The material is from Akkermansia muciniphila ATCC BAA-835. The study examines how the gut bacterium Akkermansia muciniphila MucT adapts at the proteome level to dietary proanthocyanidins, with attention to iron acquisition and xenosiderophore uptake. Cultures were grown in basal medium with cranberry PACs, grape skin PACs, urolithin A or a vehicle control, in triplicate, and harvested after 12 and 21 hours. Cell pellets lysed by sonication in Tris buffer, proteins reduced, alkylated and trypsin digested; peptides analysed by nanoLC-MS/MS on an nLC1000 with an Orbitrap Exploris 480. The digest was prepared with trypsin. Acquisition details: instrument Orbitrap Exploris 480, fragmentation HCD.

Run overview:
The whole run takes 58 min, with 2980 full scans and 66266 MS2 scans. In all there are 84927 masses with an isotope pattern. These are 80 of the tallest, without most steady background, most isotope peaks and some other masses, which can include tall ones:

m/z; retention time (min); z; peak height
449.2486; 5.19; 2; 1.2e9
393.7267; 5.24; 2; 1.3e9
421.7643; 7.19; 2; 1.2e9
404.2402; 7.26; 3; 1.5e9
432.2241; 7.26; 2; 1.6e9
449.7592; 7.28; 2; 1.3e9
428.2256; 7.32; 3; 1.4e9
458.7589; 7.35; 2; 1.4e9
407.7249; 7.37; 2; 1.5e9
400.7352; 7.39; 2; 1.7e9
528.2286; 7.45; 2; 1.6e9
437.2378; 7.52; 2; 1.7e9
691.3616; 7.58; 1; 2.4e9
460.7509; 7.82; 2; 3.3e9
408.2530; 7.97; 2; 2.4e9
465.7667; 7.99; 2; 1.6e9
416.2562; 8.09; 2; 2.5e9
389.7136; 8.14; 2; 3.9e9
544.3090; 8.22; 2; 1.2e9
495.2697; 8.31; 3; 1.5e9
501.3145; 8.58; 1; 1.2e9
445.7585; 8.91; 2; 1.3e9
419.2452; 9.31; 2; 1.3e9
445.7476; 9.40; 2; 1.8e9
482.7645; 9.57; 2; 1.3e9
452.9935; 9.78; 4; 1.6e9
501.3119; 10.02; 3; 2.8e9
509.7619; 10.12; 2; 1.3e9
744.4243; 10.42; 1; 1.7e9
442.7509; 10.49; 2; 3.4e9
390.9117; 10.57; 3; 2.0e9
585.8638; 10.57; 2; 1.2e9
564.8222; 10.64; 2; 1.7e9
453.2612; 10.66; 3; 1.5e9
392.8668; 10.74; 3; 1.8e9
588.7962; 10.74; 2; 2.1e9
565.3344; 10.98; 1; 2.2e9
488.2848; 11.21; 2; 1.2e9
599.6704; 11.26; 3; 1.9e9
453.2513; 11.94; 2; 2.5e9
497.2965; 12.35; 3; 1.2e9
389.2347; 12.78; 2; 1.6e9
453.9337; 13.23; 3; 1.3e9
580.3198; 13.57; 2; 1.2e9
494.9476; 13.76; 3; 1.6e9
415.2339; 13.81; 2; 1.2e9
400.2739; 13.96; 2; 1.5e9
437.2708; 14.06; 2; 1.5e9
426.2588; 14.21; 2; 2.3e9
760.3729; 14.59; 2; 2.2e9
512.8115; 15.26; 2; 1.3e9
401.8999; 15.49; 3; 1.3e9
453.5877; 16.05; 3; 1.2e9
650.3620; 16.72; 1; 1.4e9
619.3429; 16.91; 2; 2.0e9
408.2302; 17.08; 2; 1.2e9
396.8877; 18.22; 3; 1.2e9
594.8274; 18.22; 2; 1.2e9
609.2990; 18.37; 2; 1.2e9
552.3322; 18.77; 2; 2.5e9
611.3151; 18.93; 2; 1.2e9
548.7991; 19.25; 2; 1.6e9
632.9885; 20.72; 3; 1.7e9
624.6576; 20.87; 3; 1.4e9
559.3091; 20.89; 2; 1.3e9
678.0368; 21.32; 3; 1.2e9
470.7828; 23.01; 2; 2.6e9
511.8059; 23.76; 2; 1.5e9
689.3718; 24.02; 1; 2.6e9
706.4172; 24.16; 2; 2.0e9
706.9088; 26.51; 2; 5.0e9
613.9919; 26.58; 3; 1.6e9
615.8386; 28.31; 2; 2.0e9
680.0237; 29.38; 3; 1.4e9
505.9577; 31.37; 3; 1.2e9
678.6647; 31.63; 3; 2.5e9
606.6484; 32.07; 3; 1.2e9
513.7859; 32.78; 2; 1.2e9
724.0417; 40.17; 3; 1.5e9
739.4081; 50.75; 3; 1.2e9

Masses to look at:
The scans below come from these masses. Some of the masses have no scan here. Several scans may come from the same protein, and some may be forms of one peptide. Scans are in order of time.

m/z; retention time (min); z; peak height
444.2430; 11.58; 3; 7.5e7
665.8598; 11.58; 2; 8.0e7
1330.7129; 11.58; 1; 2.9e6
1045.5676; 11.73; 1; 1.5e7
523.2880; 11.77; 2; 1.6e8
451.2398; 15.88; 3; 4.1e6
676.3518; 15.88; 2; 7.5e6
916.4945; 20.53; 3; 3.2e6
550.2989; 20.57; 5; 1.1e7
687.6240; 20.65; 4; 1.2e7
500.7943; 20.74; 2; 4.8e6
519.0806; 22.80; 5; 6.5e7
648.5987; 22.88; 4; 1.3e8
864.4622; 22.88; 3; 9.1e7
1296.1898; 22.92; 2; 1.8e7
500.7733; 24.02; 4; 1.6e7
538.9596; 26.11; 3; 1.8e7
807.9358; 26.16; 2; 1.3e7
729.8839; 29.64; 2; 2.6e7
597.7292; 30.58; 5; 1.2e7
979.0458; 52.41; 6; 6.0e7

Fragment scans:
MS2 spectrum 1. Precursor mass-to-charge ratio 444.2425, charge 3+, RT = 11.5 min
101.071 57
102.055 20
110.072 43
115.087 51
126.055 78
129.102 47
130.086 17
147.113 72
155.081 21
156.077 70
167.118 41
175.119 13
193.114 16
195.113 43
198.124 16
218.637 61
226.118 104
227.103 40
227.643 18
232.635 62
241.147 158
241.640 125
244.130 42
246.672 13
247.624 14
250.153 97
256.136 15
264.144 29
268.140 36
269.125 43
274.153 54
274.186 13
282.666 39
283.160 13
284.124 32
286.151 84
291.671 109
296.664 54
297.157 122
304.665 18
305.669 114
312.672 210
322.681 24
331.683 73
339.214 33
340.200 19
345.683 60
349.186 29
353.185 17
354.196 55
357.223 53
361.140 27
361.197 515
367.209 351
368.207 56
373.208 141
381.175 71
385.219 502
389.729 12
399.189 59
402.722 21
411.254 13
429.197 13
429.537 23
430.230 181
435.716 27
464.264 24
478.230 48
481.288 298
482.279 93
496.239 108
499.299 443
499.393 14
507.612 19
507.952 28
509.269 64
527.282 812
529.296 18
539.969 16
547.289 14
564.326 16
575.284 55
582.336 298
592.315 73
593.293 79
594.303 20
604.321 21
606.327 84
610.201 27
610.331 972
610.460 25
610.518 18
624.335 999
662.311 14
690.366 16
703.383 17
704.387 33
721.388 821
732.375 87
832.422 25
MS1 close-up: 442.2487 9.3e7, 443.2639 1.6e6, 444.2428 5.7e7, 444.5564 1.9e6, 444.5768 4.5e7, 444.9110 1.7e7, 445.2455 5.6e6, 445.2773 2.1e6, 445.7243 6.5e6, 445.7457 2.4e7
ID: ERVPQPPPGPEK
Assignment confidence: secure
Assignments: 624.335 is y6, 610.331 is b5, 721.388 is y7, 527.282 is y5, 361.197 is y7²⁺, 385.219 is b3, 367.209 is b3-H2O, 582.336 is a5, 481.288 is internal RVPQ, 312.672 is y6²⁺, 430.230 is y4, 373.208 is y3, 241.640 is b4²⁺, 297.157 is b5-NH3²⁺, 305.669 is b5²⁺, 226.118 is internal PQ, 286.151 is b2, 606.327 is y6-H2O, 592.315 is b5-H2O, 147.113 is y1, 381.175 is internal PGPE, 509.269 is y5-H2O, 232.635 is b4-H2O²⁺, 345.683 is b6-NH3²⁺, 101.071 is Q immonium, 354.196 is b6²⁺, 575.284 is internal PPPGPE, 296.664 is b5-H2O²⁺, 357.223 is a3, 478.230 is internal PPGPE, 129.102 is y1-H2O, 269.125 is b2-NH3, 195.113 is internal PP, 167.118 is internal PP-CO, 227.103 is internal PE, 268.140 is b2-H2O, 284.124 is internal GPE, 264.144 is y5²⁺, 349.186 is internal PPPG, 832.422 is y8-NH3, 464.264 is b4-H2O, 155.081 is internal PG, 402.722 is b7²⁺, 102.055 is a1, 130.086 is y1-NH3, 703.383 is y7-H2O, 198.124 is internal PQ-CO, 193.114 is b3²⁺

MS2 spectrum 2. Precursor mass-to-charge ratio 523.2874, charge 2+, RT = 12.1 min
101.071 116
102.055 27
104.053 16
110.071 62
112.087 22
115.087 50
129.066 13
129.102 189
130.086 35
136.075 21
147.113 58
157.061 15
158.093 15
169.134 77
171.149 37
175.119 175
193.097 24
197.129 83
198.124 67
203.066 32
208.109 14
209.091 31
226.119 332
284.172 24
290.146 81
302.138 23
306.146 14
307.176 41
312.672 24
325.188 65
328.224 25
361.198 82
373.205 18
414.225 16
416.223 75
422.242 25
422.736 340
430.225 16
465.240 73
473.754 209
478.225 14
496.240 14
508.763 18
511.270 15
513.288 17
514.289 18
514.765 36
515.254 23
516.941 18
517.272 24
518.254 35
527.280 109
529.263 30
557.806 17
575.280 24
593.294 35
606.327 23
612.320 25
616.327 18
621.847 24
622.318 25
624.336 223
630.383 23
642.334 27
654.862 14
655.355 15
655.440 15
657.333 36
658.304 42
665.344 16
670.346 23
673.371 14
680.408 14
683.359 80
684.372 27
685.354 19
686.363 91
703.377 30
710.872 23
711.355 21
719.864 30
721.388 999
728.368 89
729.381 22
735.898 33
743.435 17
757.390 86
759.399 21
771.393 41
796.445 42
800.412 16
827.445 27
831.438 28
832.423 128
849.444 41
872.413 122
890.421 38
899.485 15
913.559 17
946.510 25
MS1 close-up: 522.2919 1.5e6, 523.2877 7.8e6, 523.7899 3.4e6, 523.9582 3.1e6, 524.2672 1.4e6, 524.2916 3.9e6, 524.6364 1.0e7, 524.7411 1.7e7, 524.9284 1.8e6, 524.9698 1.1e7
Relative to scan 1, the neutral mass is about 285.15 Da lighter. Recurring here: that scan's y1, y3, y4, y5, y6, y6²⁺, y7 and y7²⁺. Moved by the same mass: that scan's b5 to 325.188 (b3 here).
ID: VPQPPPGPEK
Assignment confidence: secure
Assignments: 721.388 is y7, 226.119 is internal PQ, 624.336 is y6, 473.754 is y9²⁺, 129.102 is y1-H2O, 832.423 is y8-NH3, 101.071 is Q immonium, 527.280 is y5, 197.129 is b2, 361.198 is y7²⁺, 169.134 is a2, 416.223 is y8-H2O²⁺, 465.240 is y9-NH3²⁺, 198.124 is internal PQ-CO, 325.188 is b3, 147.113 is y1, 849.444 is y8, 307.176 is b3-H2O, 514.765 is precursor-NH3²⁺, 130.086 is y1-NH3, 703.377 is y7-H2O, 831.438 is y8-H2O, 102.055 is E immonium, 946.510 is y9, 422.242 is b4, 312.672 is y6²⁺, 575.280 is internal PPPGPE, 606.327 is y6-H2O, 373.205 is y3, 514.289 is precursor-H2O²⁺, 430.225 is y4, 655.355 is b7-H2O, 673.371 is b7

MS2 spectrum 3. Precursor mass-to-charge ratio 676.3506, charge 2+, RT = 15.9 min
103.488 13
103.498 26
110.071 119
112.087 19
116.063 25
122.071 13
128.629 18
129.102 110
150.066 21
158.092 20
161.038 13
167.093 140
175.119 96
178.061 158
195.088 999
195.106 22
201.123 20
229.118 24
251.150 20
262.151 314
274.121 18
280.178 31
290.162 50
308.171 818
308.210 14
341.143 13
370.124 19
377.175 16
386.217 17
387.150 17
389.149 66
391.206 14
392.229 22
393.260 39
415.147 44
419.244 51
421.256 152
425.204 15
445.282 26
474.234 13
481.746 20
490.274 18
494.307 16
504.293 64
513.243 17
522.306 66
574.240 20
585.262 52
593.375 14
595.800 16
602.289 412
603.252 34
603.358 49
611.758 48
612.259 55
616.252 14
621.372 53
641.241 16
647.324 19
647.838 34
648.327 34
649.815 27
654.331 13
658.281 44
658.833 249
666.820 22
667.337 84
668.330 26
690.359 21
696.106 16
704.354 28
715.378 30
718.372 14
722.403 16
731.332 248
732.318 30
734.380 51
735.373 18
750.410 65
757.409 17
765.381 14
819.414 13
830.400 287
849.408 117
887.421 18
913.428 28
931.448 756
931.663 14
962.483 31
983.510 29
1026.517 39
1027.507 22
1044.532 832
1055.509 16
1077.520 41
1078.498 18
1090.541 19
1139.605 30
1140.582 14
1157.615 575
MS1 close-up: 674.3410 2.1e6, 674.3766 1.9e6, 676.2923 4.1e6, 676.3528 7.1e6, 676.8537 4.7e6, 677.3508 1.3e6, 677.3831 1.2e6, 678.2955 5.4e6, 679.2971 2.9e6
ID: GHLLTVEPQDSR
Assignment confidence: secure
Assignments: 195.088 is b2, 1044.532 is y9, 308.171 is b3, 931.448 is y8, 1157.615 is y10, 602.289 is y5, 262.151 is y2, 830.400 is y7, 731.332 is y6, 421.256 is b4, 167.093 is a2, 110.071 is H immonium, 175.119 is y1, 522.306 is b5, 750.410 is b7, 504.293 is b5-H2O, 621.372 is b6, 585.262 is y5-NH3, 290.162 is b3-H2O, 603.358 is b6-H2O, 393.260 is a4, 1026.517 is y9-H2O, 647.838 is y11²⁺, 280.178 is a3, 1139.605 is y10-H2O, 229.118 is internal VE, 1027.507 is y9-NH3, 201.123 is internal TV, 158.092 is y1-NH3, 251.150 is internal HL, 112.087 is R-NH3 immonium, 377.175 is y3, 494.307 is a5, 593.375 is a6, 1140.582 is y10-NH3, 341.143 is internal PQD

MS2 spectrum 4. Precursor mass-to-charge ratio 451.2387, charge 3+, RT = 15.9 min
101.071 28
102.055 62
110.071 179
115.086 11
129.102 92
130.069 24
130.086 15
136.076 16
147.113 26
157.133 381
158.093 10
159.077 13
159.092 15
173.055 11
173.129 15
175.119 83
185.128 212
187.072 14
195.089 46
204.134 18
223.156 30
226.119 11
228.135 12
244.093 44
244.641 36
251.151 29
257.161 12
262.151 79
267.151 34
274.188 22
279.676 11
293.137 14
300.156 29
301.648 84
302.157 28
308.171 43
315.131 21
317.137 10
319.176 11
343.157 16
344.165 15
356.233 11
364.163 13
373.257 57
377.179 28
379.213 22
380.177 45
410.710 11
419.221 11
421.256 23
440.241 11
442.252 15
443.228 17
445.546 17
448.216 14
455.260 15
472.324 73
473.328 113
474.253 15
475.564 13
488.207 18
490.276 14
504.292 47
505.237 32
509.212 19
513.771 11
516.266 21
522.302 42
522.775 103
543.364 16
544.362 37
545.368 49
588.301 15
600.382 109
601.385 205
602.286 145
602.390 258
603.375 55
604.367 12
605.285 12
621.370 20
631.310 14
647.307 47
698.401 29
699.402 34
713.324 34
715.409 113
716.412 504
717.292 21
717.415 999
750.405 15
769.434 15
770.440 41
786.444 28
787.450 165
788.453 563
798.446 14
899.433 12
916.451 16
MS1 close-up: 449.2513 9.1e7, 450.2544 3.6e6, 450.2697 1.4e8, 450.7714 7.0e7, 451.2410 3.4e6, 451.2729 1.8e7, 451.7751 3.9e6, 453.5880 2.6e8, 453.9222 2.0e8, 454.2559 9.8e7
The same neutral mass as scan 3, at another charge and at about the same time. Recurring here: that scan's b4, b5, b6, b7, y1, y2, y3 and y5.
ID: GHLLTVEPQDSR
Assignment confidence: secure
Assignments: 110.071 is H immonium, 602.286 is y5, 522.775 is y9²⁺, 301.648 is y5²⁺, 175.119 is y1, 262.151 is y2, 102.055 is E immonium, 504.292 is b5-H2O, 195.089 is b2, 308.171 is b3, 522.302 is b5, 713.324 is y6-H2O, 505.237 is y4, 377.179 is y3, 101.071 is Q immonium, 421.256 is b4, 621.370 is b6, 488.207 is y4-NH3, 750.405 is b7, 293.137 is y5-NH3²⁺, 513.771 is y9-H2O²⁺, 158.093 is y1-NH3
Apparently also in the isolation window: LADGAVVVR (2+), giving 185.128 is b2, 274.188 is y2, 300.156 is b3, 373.257 is y3, 472.324 is y4, 543.364 is y5, 600.382 is y6, 715.409 is y7, 786.444 is y8

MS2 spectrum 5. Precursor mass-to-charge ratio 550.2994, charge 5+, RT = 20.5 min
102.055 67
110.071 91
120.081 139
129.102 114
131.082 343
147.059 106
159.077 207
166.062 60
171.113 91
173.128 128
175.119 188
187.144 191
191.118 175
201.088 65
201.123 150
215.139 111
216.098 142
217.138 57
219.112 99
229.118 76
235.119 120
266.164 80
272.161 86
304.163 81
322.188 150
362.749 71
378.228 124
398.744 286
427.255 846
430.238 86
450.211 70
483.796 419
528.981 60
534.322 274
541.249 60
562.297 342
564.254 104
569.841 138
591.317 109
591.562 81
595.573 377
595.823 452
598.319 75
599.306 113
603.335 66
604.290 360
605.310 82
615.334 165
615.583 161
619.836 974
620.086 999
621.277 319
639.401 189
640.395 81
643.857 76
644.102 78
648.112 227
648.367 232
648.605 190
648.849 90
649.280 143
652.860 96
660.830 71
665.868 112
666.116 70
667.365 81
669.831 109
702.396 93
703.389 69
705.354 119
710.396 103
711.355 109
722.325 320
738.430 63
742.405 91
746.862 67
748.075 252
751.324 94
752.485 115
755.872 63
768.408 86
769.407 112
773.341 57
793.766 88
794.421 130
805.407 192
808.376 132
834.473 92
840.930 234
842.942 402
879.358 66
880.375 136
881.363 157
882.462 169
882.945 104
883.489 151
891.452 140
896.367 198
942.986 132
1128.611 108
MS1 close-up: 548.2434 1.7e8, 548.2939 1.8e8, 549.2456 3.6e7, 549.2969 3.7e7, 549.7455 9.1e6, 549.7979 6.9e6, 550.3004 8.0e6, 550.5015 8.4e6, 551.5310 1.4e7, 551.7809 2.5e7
ID: SALPHNKTQRFEAEATLGPLASPRR
Assignment confidence: secure
Assignments: 427.255 is y8²⁺, 483.796 is y9²⁺, 131.082 is a2, 398.744 is y7²⁺, 534.322 is y10²⁺, 748.075 is y20³⁺, 840.930 is b15²⁺, 159.077 is b2, 805.407 is b14²⁺, 175.119 is y1, 891.452 is b16²⁺, 120.081 is F immonium, 569.841 is y11²⁺, 882.945 is b16-NH3²⁺, 110.071 is H immonium, 793.766 is y21³⁺, 272.161 is b3, 667.365 is y18³⁺, 266.164 is y7³⁺, 102.055 is E immonium

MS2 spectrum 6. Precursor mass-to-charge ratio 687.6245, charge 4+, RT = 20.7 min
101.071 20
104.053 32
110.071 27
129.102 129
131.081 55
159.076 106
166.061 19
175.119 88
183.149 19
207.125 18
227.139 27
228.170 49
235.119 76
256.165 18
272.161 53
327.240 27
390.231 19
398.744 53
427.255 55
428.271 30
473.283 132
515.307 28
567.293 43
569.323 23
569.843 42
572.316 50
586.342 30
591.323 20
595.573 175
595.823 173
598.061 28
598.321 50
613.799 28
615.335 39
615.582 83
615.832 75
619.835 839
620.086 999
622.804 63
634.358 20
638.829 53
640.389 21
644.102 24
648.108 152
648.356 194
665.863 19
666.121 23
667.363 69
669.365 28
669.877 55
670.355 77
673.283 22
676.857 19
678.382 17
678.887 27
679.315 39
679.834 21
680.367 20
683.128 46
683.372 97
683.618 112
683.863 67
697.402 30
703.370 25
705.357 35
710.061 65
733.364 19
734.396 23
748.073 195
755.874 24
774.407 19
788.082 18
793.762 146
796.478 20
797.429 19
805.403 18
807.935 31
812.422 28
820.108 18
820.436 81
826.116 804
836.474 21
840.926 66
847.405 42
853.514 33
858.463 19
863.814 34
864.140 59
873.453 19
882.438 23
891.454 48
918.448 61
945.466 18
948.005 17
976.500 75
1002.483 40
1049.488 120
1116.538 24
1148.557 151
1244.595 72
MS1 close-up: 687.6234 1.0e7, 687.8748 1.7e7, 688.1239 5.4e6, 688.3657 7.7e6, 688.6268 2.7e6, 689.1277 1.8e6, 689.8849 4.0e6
Same neutral mass as scan 5, at another charge and at about the same time. Shared peaks include scan 5's b16²⁺, y1, y7²⁺, y8²⁺, y11²⁺, y18³⁺, y20³⁺ and y21³⁺.
ID: SALPHNKTQRFEAEATLGPLASPRR
Assignment confidence: secure
Assignments: 620.086 is y22⁴⁺+i, 619.835 is y22⁴⁺, 826.116 is y22³⁺, 748.073 is y20³⁺, 648.356 is y23⁴⁺+i, 648.108 is y23⁴⁺, 793.762 is y21³⁺, 683.618 is precursor-NH3⁴⁺+i, 159.076 is b2, 683.372 is precursor-NH3⁴⁺, 175.119 is y1, 976.500 is b18²⁺, 667.363 is y18³⁺, 683.863 is precursor-NH3⁴⁺+2i, 840.926 is b15²⁺, 710.061 is y19³⁺, 669.877 is y13²⁺, 427.255 is y8²⁺, 131.081 is a2, 398.744 is y7²⁺, 272.161 is b3, 891.454 is b16²⁺, 683.128 is precursor-H2O⁴⁺, 569.843 is y11²⁺, 705.357 is b12²⁺, 863.814 is y23³⁺, 853.514 is y8, 807.935 is y15²⁺, 586.342 is y5, 428.271 is y3, 515.307 is y4, 110.071 is H immonium, 882.438 is b16-H2O²⁺, 569.323 is y5-NH3, 734.396 is y14²⁺, 836.474 is y8-NH3, 796.478 is y7, 634.358 is y12²⁺, 101.071 is Q immonium, 858.463 is b24³⁺, 390.231 is y7-NH3²⁺, 665.863 is y24⁴⁺, 805.403 is b14²⁺, 948.005 is b17²⁺
Apparently also in the isolation window: VKVMANMNIAER (2+), giving 228.170 is b2, 327.240 is b3, 733.364 is y6, 774.407 is b7, 847.405 is y7, 918.448 is y8, 1049.488 is y9, 1148.557 is y10

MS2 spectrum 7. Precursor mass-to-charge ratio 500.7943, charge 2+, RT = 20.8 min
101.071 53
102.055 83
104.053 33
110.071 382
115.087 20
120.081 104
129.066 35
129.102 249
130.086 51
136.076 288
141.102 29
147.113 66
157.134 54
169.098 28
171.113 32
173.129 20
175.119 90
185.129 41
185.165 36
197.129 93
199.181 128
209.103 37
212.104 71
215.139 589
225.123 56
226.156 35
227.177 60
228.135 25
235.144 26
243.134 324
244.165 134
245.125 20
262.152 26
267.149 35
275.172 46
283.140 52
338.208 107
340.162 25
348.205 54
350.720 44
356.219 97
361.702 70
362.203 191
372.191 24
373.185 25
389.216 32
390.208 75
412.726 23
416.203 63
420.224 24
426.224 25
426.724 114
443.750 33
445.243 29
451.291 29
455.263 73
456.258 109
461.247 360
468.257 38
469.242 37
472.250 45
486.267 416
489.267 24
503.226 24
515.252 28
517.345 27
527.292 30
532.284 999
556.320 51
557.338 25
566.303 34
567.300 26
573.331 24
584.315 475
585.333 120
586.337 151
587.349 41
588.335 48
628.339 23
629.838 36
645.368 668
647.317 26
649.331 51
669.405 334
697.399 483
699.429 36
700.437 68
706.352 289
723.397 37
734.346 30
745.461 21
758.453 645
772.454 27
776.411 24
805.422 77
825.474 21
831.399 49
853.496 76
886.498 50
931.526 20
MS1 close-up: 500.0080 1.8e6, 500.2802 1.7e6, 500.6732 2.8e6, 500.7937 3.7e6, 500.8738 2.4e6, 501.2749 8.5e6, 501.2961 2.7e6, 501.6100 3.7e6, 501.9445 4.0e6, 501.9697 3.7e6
ID: EILLAAQSR
Assignment confidence: secure
Assignments: 532.284 is y5, 645.368 is y6, 758.453 is y7, 215.139 is a2, 461.247 is y4, 243.134 is b2, 338.208 is b3-H2O, 356.219 is b3, 175.119 is y1, 102.055 is a1, 390.208 is y3, 225.123 is b2-H2O, 101.071 is Q immonium, 451.291 is b4-H2O, 515.252 is y5-NH3, 262.152 is y2, 373.185 is y3-NH3, 628.339 is y6-NH3, 245.125 is y2-NH3
Apparently also in the isolation window: RIADAGLVGYPNAGK (3+), giving 147.113 is y1, 275.172 is y3, 389.216 is y4, 456.258 is b4, 486.267 is y5, 527.292 is b5, 584.315 is b6, 649.331 is y6, 697.399 is b7, 706.352 is y7, 805.422 is y8

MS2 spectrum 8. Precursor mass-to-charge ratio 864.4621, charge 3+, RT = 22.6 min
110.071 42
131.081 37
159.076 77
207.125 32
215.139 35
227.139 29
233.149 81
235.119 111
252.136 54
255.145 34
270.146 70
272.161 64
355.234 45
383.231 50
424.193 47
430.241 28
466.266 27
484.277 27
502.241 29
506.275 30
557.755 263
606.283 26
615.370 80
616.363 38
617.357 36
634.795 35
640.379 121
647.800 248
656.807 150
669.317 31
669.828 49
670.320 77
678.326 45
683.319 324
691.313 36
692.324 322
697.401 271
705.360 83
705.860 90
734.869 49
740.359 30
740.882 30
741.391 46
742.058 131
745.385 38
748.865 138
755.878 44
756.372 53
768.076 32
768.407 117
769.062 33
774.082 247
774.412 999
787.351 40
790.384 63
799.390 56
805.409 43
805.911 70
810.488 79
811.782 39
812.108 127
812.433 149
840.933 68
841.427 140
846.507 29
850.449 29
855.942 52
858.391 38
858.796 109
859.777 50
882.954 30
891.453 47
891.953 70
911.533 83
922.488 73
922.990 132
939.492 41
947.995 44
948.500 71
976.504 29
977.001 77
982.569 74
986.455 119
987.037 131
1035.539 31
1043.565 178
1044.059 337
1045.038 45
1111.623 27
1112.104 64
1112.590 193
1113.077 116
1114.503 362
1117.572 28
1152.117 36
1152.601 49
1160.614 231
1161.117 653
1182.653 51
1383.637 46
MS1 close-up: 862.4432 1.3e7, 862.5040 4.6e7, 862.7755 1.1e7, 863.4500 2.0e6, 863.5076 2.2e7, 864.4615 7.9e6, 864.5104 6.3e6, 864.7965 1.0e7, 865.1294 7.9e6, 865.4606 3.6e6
Against scan 5, this peptide measures about 156.10 Da lighter. The peaks in common include scan 5's b2, b3, b14²⁺, b15²⁺ and b16²⁺.
ID: SALPHNKTQRFEAEATLGPLASPR
Assignment confidence: secure
Assignments: 1044.059 is y19²⁺+i, 697.401 is y7, 774.082 is y21³⁺, 1160.614 is b22²⁺, 1043.565 is y19²⁺, 922.990 is y17²⁺+i, 640.379 is y6, 858.796 is precursor-NH3³⁺, 705.860 is b12²⁺+i, 705.360 is b12²⁺, 911.533 is y9, 810.488 is y8, 159.076 is b2, 982.569 is y10, 922.488 is y17²⁺, 948.500 is b17²⁺+i, 805.911 is b14²⁺+i, 891.953 is b16²⁺+i, 840.933 is b15²⁺, 272.161 is b3, 1182.653 is y12, 891.453 is b16²⁺, 947.995 is b17²⁺, 805.409 is b14²⁺, 110.071 is H immonium, 939.492 is b17-NH3²⁺, 131.081 is a2, 255.145 is y2-NH3, 740.882 is b13²⁺, 506.275 is b5, 976.504 is b18²⁺, 430.241 is y4, 1111.623 is y11, 466.266 is internal PLASP

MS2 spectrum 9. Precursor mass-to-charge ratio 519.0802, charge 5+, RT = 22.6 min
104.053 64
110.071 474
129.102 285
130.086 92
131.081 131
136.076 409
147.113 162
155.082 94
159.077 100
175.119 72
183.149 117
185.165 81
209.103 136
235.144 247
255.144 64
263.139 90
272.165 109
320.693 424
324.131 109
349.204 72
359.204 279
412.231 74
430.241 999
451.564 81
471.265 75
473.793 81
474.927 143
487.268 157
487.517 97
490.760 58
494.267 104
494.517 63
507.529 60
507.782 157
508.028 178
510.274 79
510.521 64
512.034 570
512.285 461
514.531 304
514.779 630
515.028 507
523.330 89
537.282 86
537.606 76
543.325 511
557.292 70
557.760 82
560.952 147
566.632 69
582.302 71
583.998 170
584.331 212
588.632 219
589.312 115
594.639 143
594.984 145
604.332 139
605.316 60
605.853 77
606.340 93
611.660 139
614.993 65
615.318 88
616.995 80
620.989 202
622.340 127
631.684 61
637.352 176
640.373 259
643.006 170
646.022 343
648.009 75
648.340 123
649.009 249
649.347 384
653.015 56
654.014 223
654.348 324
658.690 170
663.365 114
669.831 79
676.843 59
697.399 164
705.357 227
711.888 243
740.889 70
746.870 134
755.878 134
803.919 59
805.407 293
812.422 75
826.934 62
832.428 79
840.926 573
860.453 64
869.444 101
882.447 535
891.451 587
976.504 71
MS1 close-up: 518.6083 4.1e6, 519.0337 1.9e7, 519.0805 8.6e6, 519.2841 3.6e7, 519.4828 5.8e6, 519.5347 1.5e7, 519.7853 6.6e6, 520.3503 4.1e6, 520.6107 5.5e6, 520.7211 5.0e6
The same neutral mass as scan 8, at another charge and at about the same time. Shared peaks include scan 8's b13²⁺, b14²⁺, b15²⁺, b16²⁺, b18²⁺, y4, y6 and y7.
ID: SALPHNKTQRFEAEATLGPLASPR
Assignment confidence: secure
Assignments: 430.241 is y4, 891.451 is b16²⁺, 840.926 is b15²⁺, 882.447 is b16-H2O²⁺, 543.325 is y5, 110.071 is H immonium, 320.693 is y6²⁺, 805.407 is b14²⁺, 359.204 is y3, 640.373 is y6, 697.399 is y7, 560.952 is b15³⁺, 594.639 is b16³⁺, 131.081 is a2, 159.077 is b2, 832.428 is b8-NH3, 412.231 is y4-H2O, 349.204 is y7²⁺, 175.119 is y1, 976.504 is b18²⁺, 740.889 is b13²⁺, 255.144 is y2-NH3

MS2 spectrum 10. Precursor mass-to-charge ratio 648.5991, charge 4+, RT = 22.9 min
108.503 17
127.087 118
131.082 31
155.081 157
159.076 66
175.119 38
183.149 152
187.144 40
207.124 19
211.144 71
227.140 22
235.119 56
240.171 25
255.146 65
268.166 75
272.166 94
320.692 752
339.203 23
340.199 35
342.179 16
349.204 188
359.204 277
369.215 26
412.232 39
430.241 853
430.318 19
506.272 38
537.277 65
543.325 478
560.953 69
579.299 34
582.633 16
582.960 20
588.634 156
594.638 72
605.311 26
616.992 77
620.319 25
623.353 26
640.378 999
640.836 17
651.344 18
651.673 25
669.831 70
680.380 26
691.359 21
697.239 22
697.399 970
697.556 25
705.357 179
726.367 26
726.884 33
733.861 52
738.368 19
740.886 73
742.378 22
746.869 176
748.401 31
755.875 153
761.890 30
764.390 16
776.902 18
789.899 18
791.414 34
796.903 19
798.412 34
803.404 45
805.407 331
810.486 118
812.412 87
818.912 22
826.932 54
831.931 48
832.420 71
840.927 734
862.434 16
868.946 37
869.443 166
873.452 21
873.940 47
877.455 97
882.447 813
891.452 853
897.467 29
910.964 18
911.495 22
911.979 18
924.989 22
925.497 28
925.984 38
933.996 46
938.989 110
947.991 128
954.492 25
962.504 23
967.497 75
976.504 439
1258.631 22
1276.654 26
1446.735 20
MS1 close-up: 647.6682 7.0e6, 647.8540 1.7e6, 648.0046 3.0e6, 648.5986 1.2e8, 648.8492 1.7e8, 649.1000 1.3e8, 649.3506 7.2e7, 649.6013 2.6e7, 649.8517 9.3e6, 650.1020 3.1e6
Same neutral mass as scan 9, in a different charge state and at about the same time. Recurring here: scan 9's y1, y3, y4, y5, y6, y6²⁺, y7 and y7²⁺.
ID: SALPHNKTQRFEAEATLGPLASPR
Assignment confidence: secure
Assignments: 640.378 is y6, 697.399 is y7, 430.241 is y4, 891.452 is b16²⁺, 882.447 is b16-H2O²⁺, 320.692 is y6²⁺, 840.927 is b15²⁺, 543.325 is y5, 976.504 is b18²⁺, 805.407 is b14²⁺, 359.204 is y3, 349.204 is y7²⁺, 155.081 is internal GP, 183.149 is internal LP-CO, 947.991 is b17²⁺, 810.486 is y8, 127.087 is internal GP-CO, 938.989 is b17-H2O²⁺, 272.166 is y5²⁺, 967.497 is b18-H2O²⁺, 268.166 is internal LGP, 740.886 is b13²⁺, 594.638 is b16³⁺, 211.144 is internal LP, 560.953 is b15³⁺, 159.076 is b2, 537.277 is b14³⁺, 255.146 is y2-NH3, 235.119 is internal PH, 412.232 is y4-H2O, 175.119 is y1, 506.272 is b5, 340.199 is y7-H2O²⁺, 131.082 is a2, 680.380 is y7-NH3, 369.215 is b4, 623.353 is y6-NH3, 620.319 is b6, 651.673 is b18³⁺+i, 339.203 is internal GPLA, 207.124 is internal PH-CO, 651.344 is b18³⁺, 342.179 is y3-NH3

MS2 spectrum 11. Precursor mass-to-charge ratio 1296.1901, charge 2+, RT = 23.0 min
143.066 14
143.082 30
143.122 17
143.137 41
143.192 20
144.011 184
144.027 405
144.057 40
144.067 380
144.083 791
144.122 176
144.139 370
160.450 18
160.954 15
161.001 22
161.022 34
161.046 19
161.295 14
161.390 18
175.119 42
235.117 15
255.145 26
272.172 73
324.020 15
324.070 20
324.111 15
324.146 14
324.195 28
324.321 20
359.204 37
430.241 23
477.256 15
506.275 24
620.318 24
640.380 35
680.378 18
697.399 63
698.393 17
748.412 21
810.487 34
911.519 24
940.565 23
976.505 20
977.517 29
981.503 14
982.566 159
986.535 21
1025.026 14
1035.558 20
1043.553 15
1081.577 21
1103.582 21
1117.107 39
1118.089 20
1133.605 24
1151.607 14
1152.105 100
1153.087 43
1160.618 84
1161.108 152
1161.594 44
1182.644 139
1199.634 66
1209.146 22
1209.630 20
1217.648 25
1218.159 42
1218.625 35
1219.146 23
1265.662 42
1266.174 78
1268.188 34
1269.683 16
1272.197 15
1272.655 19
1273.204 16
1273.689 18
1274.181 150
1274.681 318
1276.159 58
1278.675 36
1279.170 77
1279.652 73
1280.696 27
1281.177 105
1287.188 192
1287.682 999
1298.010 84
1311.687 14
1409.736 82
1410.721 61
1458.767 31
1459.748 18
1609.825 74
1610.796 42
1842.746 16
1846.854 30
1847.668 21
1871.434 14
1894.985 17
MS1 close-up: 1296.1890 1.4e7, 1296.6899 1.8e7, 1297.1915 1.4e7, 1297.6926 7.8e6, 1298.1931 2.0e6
Same neutral mass as scan 9, in a different charge state and at about the same time. The peaks in common include scan 9's b18²⁺, y1, y3, y4, y6 and y7.
ID: SALPHNKTQRFEAEATLGPLASPR
Assignment confidence: secure
Assignments: 1287.682 is precursor-NH3²⁺, 1287.188 is precursor-H2O²⁺, 982.566 is y10, 1182.644 is y12, 1152.105 is b22-NH3²⁺, 1160.618 is b22²⁺, 1409.736 is b12, 1609.825 is b14, 272.172 is y2, 697.399 is y7, 175.119 is y1, 1117.107 is b21²⁺, 359.204 is y3, 640.380 is y6, 810.487 is y8, 1458.767 is y14, 977.517 is b9, 1280.696 is b11, 255.145 is y2-NH3, 506.275 is b5, 911.519 is y9, 1133.605 is b10, 620.318 is b6, 430.241 is y4, 1209.146 is b23²⁺, 1103.582 is y20-NH3²⁺, 1081.577 is b20²⁺, 986.535 is y18²⁺, 748.412 is b7, 976.505 is b18²⁺, 680.378 is y7-NH3, 1894.985 is b17, 477.256 is internal PHNK, 1043.553 is y19²⁺, 1025.026 is b19²⁺, 1151.607 is b22-H2O²⁺, 1311.687 is y13

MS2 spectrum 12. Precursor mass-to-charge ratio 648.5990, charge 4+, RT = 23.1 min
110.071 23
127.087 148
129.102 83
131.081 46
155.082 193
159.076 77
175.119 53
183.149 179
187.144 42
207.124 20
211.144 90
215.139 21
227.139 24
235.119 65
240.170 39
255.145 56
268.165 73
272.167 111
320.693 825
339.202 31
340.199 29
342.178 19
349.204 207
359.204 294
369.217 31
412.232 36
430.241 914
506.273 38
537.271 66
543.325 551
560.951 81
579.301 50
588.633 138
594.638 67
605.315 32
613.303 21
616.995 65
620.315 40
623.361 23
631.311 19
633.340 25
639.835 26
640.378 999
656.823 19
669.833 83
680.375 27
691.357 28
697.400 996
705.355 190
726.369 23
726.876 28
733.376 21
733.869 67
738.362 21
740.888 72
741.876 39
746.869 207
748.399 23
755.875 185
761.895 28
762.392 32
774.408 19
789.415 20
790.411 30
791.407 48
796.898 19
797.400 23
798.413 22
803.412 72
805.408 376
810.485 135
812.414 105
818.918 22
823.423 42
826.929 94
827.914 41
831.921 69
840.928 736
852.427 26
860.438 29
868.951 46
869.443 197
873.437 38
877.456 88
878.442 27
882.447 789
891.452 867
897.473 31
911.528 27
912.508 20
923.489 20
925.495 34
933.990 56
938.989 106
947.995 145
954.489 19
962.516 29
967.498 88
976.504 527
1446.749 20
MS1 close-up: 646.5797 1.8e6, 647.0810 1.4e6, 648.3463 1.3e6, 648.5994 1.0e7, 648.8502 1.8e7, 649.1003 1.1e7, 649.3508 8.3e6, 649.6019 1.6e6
Same precursor as scan 10 and at about the same time. Recurring here: that scan's y3, y4, y5, y6, y6²⁺, y7, y7²⁺ and y8.
ID: SALPHNKTQRFEAEATLGPLASPR
Assignment confidence: secure
Assignments: 640.378 is y6, 697.400 is y7, 430.241 is y4, 891.452 is b16²⁺, 320.693 is y6²⁺, 882.447 is b16-H2O²⁺, 840.928 is b15²⁺, 543.325 is y5, 976.504 is b18²⁺, 805.408 is b14²⁺, 359.204 is y3, 349.204 is y7²⁺, 155.082 is internal GP, 183.149 is internal LP-CO, 127.087 is internal GP-CO, 947.995 is b17²⁺, 810.485 is y8, 938.989 is b17-H2O²⁺, 211.144 is internal LP, 967.498 is b18-H2O²⁺, 560.951 is b15³⁺, 159.076 is b2, 268.165 is internal LGP, 740.888 is b13²⁺, 831.921 is b15-H2O²⁺, 594.638 is b16³⁺, 537.271 is b14³⁺, 235.119 is internal PH, 255.145 is y2-NH3, 175.119 is y1, 131.081 is a2, 187.144 is internal TL-CO, 620.315 is b6, 506.273 is b5, 412.232 is y4-H2O, 339.202 is internal GPLA, 369.217 is b4, 340.199 is y7-H2O²⁺, 680.375 is y7-NH3, 911.528 is y9, 110.071 is H immonium, 797.400 is b14-NH3²⁺+i, 215.139 is internal TL, 207.124 is internal PH-CO, 796.898 is b14-NH3²⁺, 342.178 is y3-NH3

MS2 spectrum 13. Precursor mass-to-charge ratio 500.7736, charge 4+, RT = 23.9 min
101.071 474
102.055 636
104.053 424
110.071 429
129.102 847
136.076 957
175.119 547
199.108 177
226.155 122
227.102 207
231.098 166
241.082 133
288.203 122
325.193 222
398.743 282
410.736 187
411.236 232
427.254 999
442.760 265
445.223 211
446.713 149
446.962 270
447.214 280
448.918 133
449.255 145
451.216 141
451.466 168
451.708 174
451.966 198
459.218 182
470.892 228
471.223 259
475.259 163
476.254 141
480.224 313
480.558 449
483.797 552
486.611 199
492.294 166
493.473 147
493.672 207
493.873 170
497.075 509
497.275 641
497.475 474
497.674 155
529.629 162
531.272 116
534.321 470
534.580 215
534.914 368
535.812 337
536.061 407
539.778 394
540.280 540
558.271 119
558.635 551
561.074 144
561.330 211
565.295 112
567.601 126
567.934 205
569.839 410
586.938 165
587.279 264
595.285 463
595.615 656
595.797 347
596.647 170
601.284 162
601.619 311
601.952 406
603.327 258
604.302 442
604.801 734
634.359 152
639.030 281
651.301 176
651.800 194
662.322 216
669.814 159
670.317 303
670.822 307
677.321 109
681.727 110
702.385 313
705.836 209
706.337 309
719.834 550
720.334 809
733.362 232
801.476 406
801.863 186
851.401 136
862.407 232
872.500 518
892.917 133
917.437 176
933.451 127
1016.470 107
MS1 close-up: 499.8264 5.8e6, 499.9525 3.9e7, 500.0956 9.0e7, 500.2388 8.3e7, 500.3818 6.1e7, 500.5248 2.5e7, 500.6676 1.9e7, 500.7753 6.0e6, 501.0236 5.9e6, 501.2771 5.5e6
Relative to scan 5, this peptide measures about 747.40 Da lighter. Recurring here: scan 5's y1, y7²⁺, y8²⁺, y9²⁺, y10²⁺ and y11²⁺.
ID: TQRFEAEATLGPLASPRR
Assignment confidence: probable
Assignments: 427.254 is y8²⁺, 102.055 is E immonium, 483.797 is y9²⁺, 175.119 is y1, 101.071 is Q immonium, 534.321 is y10²⁺, 569.839 is y11²⁺, 398.743 is y7²⁺, 733.362 is b6, 862.407 is b7, 662.322 is b5, 561.330 is y11-NH3²⁺, 634.359 is y12²⁺, 933.451 is b8, 1016.470 is b9-H2O

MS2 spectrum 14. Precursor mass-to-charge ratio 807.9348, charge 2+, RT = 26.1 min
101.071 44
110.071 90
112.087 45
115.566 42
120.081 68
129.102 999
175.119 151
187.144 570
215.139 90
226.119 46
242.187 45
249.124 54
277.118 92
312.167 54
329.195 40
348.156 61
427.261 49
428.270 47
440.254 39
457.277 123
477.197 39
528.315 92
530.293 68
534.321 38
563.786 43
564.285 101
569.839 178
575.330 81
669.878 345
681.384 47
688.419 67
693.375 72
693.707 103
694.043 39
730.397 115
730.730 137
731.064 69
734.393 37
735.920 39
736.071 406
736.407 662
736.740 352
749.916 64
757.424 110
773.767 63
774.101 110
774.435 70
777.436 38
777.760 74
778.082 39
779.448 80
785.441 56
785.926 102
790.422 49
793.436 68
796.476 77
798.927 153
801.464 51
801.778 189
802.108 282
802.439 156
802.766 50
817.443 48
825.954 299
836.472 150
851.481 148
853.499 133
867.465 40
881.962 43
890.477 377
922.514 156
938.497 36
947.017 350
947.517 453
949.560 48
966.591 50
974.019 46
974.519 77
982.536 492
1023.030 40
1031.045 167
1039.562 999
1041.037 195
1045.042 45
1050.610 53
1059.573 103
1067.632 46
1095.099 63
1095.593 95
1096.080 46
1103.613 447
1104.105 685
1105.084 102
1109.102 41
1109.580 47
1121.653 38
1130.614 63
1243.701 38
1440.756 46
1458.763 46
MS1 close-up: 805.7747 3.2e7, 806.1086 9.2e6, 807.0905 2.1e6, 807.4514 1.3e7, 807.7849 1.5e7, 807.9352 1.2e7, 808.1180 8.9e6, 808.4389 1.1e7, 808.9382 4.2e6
Compared with scan 13, the neutral mass is about 385.21 Da lighter. Shared peaks include scan 13's y1, y8²⁺, y10²⁺ and y11²⁺. Moved by the same mass: that scan's b5 to 277.118 (b2 here), b6 to 348.156 (b3 here), b7 to 477.197 (b4 here).
ID: FEAEATLGPLASPRR
Assignment confidence: probable
Assignments: 669.878 is y13²⁺, 569.839 is y11²⁺, 798.927 is precursor-H2O²⁺, 175.119 is y1, 836.472 is y8-NH3, 853.499 is y8, 277.118 is b2, 779.448 is y7-NH3, 796.476 is y7, 120.081 is F immonium, 348.156 is b3, 249.124 is a2, 1050.610 is y10-NH3, 966.591 is y9, 427.261 is y8²⁺, 949.560 is y9-NH3, 428.270 is y3, 1440.756 is b14, 1067.632 is y10, 112.087 is R-NH3 immonium, 477.197 is b4, 1121.653 is y11-NH3, 534.321 is y10²⁺, 734.393 is y14²⁺
Apparently also in the isolation window: TLKNAIEHNRLAHAYLFVGPR (3+), giving 215.139 is b2, 329.195 is y3, 457.277 is b4, 528.315 is b5, 575.330 is y5, 851.481 is y7, 922.514 is y8, 1059.573 is y9, 1130.614 is y10, 1243.701 is y11

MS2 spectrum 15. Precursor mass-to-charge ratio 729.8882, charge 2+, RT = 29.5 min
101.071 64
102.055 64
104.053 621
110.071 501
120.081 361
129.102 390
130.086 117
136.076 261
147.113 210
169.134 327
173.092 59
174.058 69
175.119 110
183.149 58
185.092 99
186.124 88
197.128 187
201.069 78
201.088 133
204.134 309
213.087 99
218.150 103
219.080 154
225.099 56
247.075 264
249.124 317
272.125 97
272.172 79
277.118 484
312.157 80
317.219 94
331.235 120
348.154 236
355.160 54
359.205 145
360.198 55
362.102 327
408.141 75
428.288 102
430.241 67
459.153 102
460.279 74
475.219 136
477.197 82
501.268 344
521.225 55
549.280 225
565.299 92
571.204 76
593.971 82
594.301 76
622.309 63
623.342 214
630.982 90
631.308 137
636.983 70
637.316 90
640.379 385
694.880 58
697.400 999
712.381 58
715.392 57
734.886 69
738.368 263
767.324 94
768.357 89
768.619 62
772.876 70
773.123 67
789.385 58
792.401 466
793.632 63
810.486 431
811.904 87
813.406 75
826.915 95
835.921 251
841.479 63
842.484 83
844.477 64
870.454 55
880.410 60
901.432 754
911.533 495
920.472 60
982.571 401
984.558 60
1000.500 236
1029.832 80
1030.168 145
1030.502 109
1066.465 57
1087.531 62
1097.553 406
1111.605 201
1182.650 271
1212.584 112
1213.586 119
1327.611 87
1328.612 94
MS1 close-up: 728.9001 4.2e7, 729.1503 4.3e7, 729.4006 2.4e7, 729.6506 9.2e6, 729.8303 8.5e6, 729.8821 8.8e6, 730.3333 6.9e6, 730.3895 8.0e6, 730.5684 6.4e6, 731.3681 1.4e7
Compared with scan 14, this peptide measures about 156.09 Da lighter. The peaks in common include that scan's b2, b3, b4 and y1. Shifted by that mass: scan 14's y3 to 272.172 (y2 here), y7 to 640.379 (y6 here), y8 to 697.400 (y7 here), y9 to 810.486 (y8 here), y10 to 911.533 (y9 here).
ID: FEAEATLGPLASPR
Assignment confidence: secure
Assignments: 697.400 is y7, 911.533 is y9, 277.118 is b2, 810.486 is y8, 982.571 is y10, 640.379 is y6, 120.081 is F immonium, 249.124 is a2, 1182.650 is y12, 348.154 is b3, 1111.605 is y11, 359.205 is y3, 175.119 is y1, 272.125 is internal AEA, 477.197 is b4, 272.172 is y2, 430.241 is y4, 102.055 is E immonium
Apparently also in the isolation window: MDDPVYDYELAK (2+), giving 147.113 is y1, 218.150 is y2, 247.075 is b2, 331.235 is y3, 362.102 is b3, 459.153 is b4, 460.279 is y4, 623.342 is y5, 738.368 is y6, 901.432 is y7, 1000.500 is y8, 1097.553 is y9, 1212.584 is y10, 1327.611 is y11

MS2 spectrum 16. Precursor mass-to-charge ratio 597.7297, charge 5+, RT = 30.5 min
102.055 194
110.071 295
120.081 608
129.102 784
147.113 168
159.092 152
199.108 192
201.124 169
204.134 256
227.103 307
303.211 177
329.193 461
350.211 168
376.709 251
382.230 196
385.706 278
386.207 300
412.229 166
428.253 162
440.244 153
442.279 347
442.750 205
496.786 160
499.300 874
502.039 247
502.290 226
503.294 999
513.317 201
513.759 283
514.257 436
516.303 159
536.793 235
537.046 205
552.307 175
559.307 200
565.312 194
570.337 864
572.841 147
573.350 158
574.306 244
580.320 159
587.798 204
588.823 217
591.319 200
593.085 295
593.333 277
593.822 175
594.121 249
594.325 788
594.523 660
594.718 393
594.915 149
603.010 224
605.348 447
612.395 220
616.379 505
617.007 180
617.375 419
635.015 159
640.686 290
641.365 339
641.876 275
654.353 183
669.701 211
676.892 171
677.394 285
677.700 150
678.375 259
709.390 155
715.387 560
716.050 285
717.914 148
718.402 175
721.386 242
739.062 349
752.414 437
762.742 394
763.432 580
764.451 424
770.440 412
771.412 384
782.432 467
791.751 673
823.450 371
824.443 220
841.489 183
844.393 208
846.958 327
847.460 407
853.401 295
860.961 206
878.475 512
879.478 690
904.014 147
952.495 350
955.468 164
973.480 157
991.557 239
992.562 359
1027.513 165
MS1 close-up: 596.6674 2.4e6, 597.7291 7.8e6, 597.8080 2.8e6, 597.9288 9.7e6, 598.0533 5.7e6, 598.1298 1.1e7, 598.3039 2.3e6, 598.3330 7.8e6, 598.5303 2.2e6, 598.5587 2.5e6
ID: not identified

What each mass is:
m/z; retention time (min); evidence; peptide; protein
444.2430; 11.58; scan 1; ERVPQPPPGPEK; Lipoprotein (A0AAP8TAI8)
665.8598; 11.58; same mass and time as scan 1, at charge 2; ERVPQPPPGPEK; Lipoprotein (A0AAP8TAI8)
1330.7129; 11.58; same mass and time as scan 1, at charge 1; ERVPQPPPGPEK; Lipoprotein (A0AAP8TAI8)
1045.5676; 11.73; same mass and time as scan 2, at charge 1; VPQPPPGPEK; Lipoprotein (A0AAP8TAI8)
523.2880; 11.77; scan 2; VPQPPPGPEK; Lipoprotein (A0AAP8TAI8)
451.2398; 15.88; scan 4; GHLLTVEPQDSR; Serine/threonine protein kinase (B2UPE9)
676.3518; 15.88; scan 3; GHLLTVEPQDSR; Serine/threonine protein kinase (B2UPE9)
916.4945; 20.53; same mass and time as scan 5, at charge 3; SALPHNKTQRFEAEATLGPLASPRR; Lipoprotein (A0AAP8TAI8)
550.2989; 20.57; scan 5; SALPHNKTQRFEAEATLGPLASPRR; Lipoprotein (A0AAP8TAI8)
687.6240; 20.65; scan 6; SALPHNKTQRFEAEATLGPLASPRR; Lipoprotein (A0AAP8TAI8)
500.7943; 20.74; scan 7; EILLAAQSR; Serine/threonine protein kinase (B2UPE9)
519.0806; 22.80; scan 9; SALPHNKTQRFEAEATLGPLASPR; Lipoprotein (A0AAP8TAI8)
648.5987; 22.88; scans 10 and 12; SALPHNKTQRFEAEATLGPLASPR; Lipoprotein (A0AAP8TAI8)
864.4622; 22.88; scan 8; SALPHNKTQRFEAEATLGPLASPR; Lipoprotein (A0AAP8TAI8)
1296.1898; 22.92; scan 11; SALPHNKTQRFEAEATLGPLASPR; Lipoprotein (A0AAP8TAI8)
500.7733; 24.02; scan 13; TQRFEAEATLGPLASPRR; Lipoprotein (A0AAP8TAI8)
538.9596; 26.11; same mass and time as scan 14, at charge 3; FEAEATLGPLASPRR; Lipoprotein (A0AAP8TAI8)
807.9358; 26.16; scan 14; FEAEATLGPLASPRR; Lipoprotein (A0AAP8TAI8)
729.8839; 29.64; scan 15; FEAEATLGPLASPR; Lipoprotein (A0AAP8TAI8)
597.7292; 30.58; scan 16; unknown; -
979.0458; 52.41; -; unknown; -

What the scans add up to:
- Scans 1, 2, 5, 6, 8, 9, 10, 11, 12, 13, 14 and 15: 7 peptides of Lipoprotein (CXU09_03270, A0AAP8TAI8). These scans cover residues 40-76 of its 76 residues.
- Scans 3, 4 and 7: 2 peptides of Serine/threonine protein kinase (Amuc_0589, B2UPE9). These scans cover residues 656-664 and 754-765 of its 860 residues.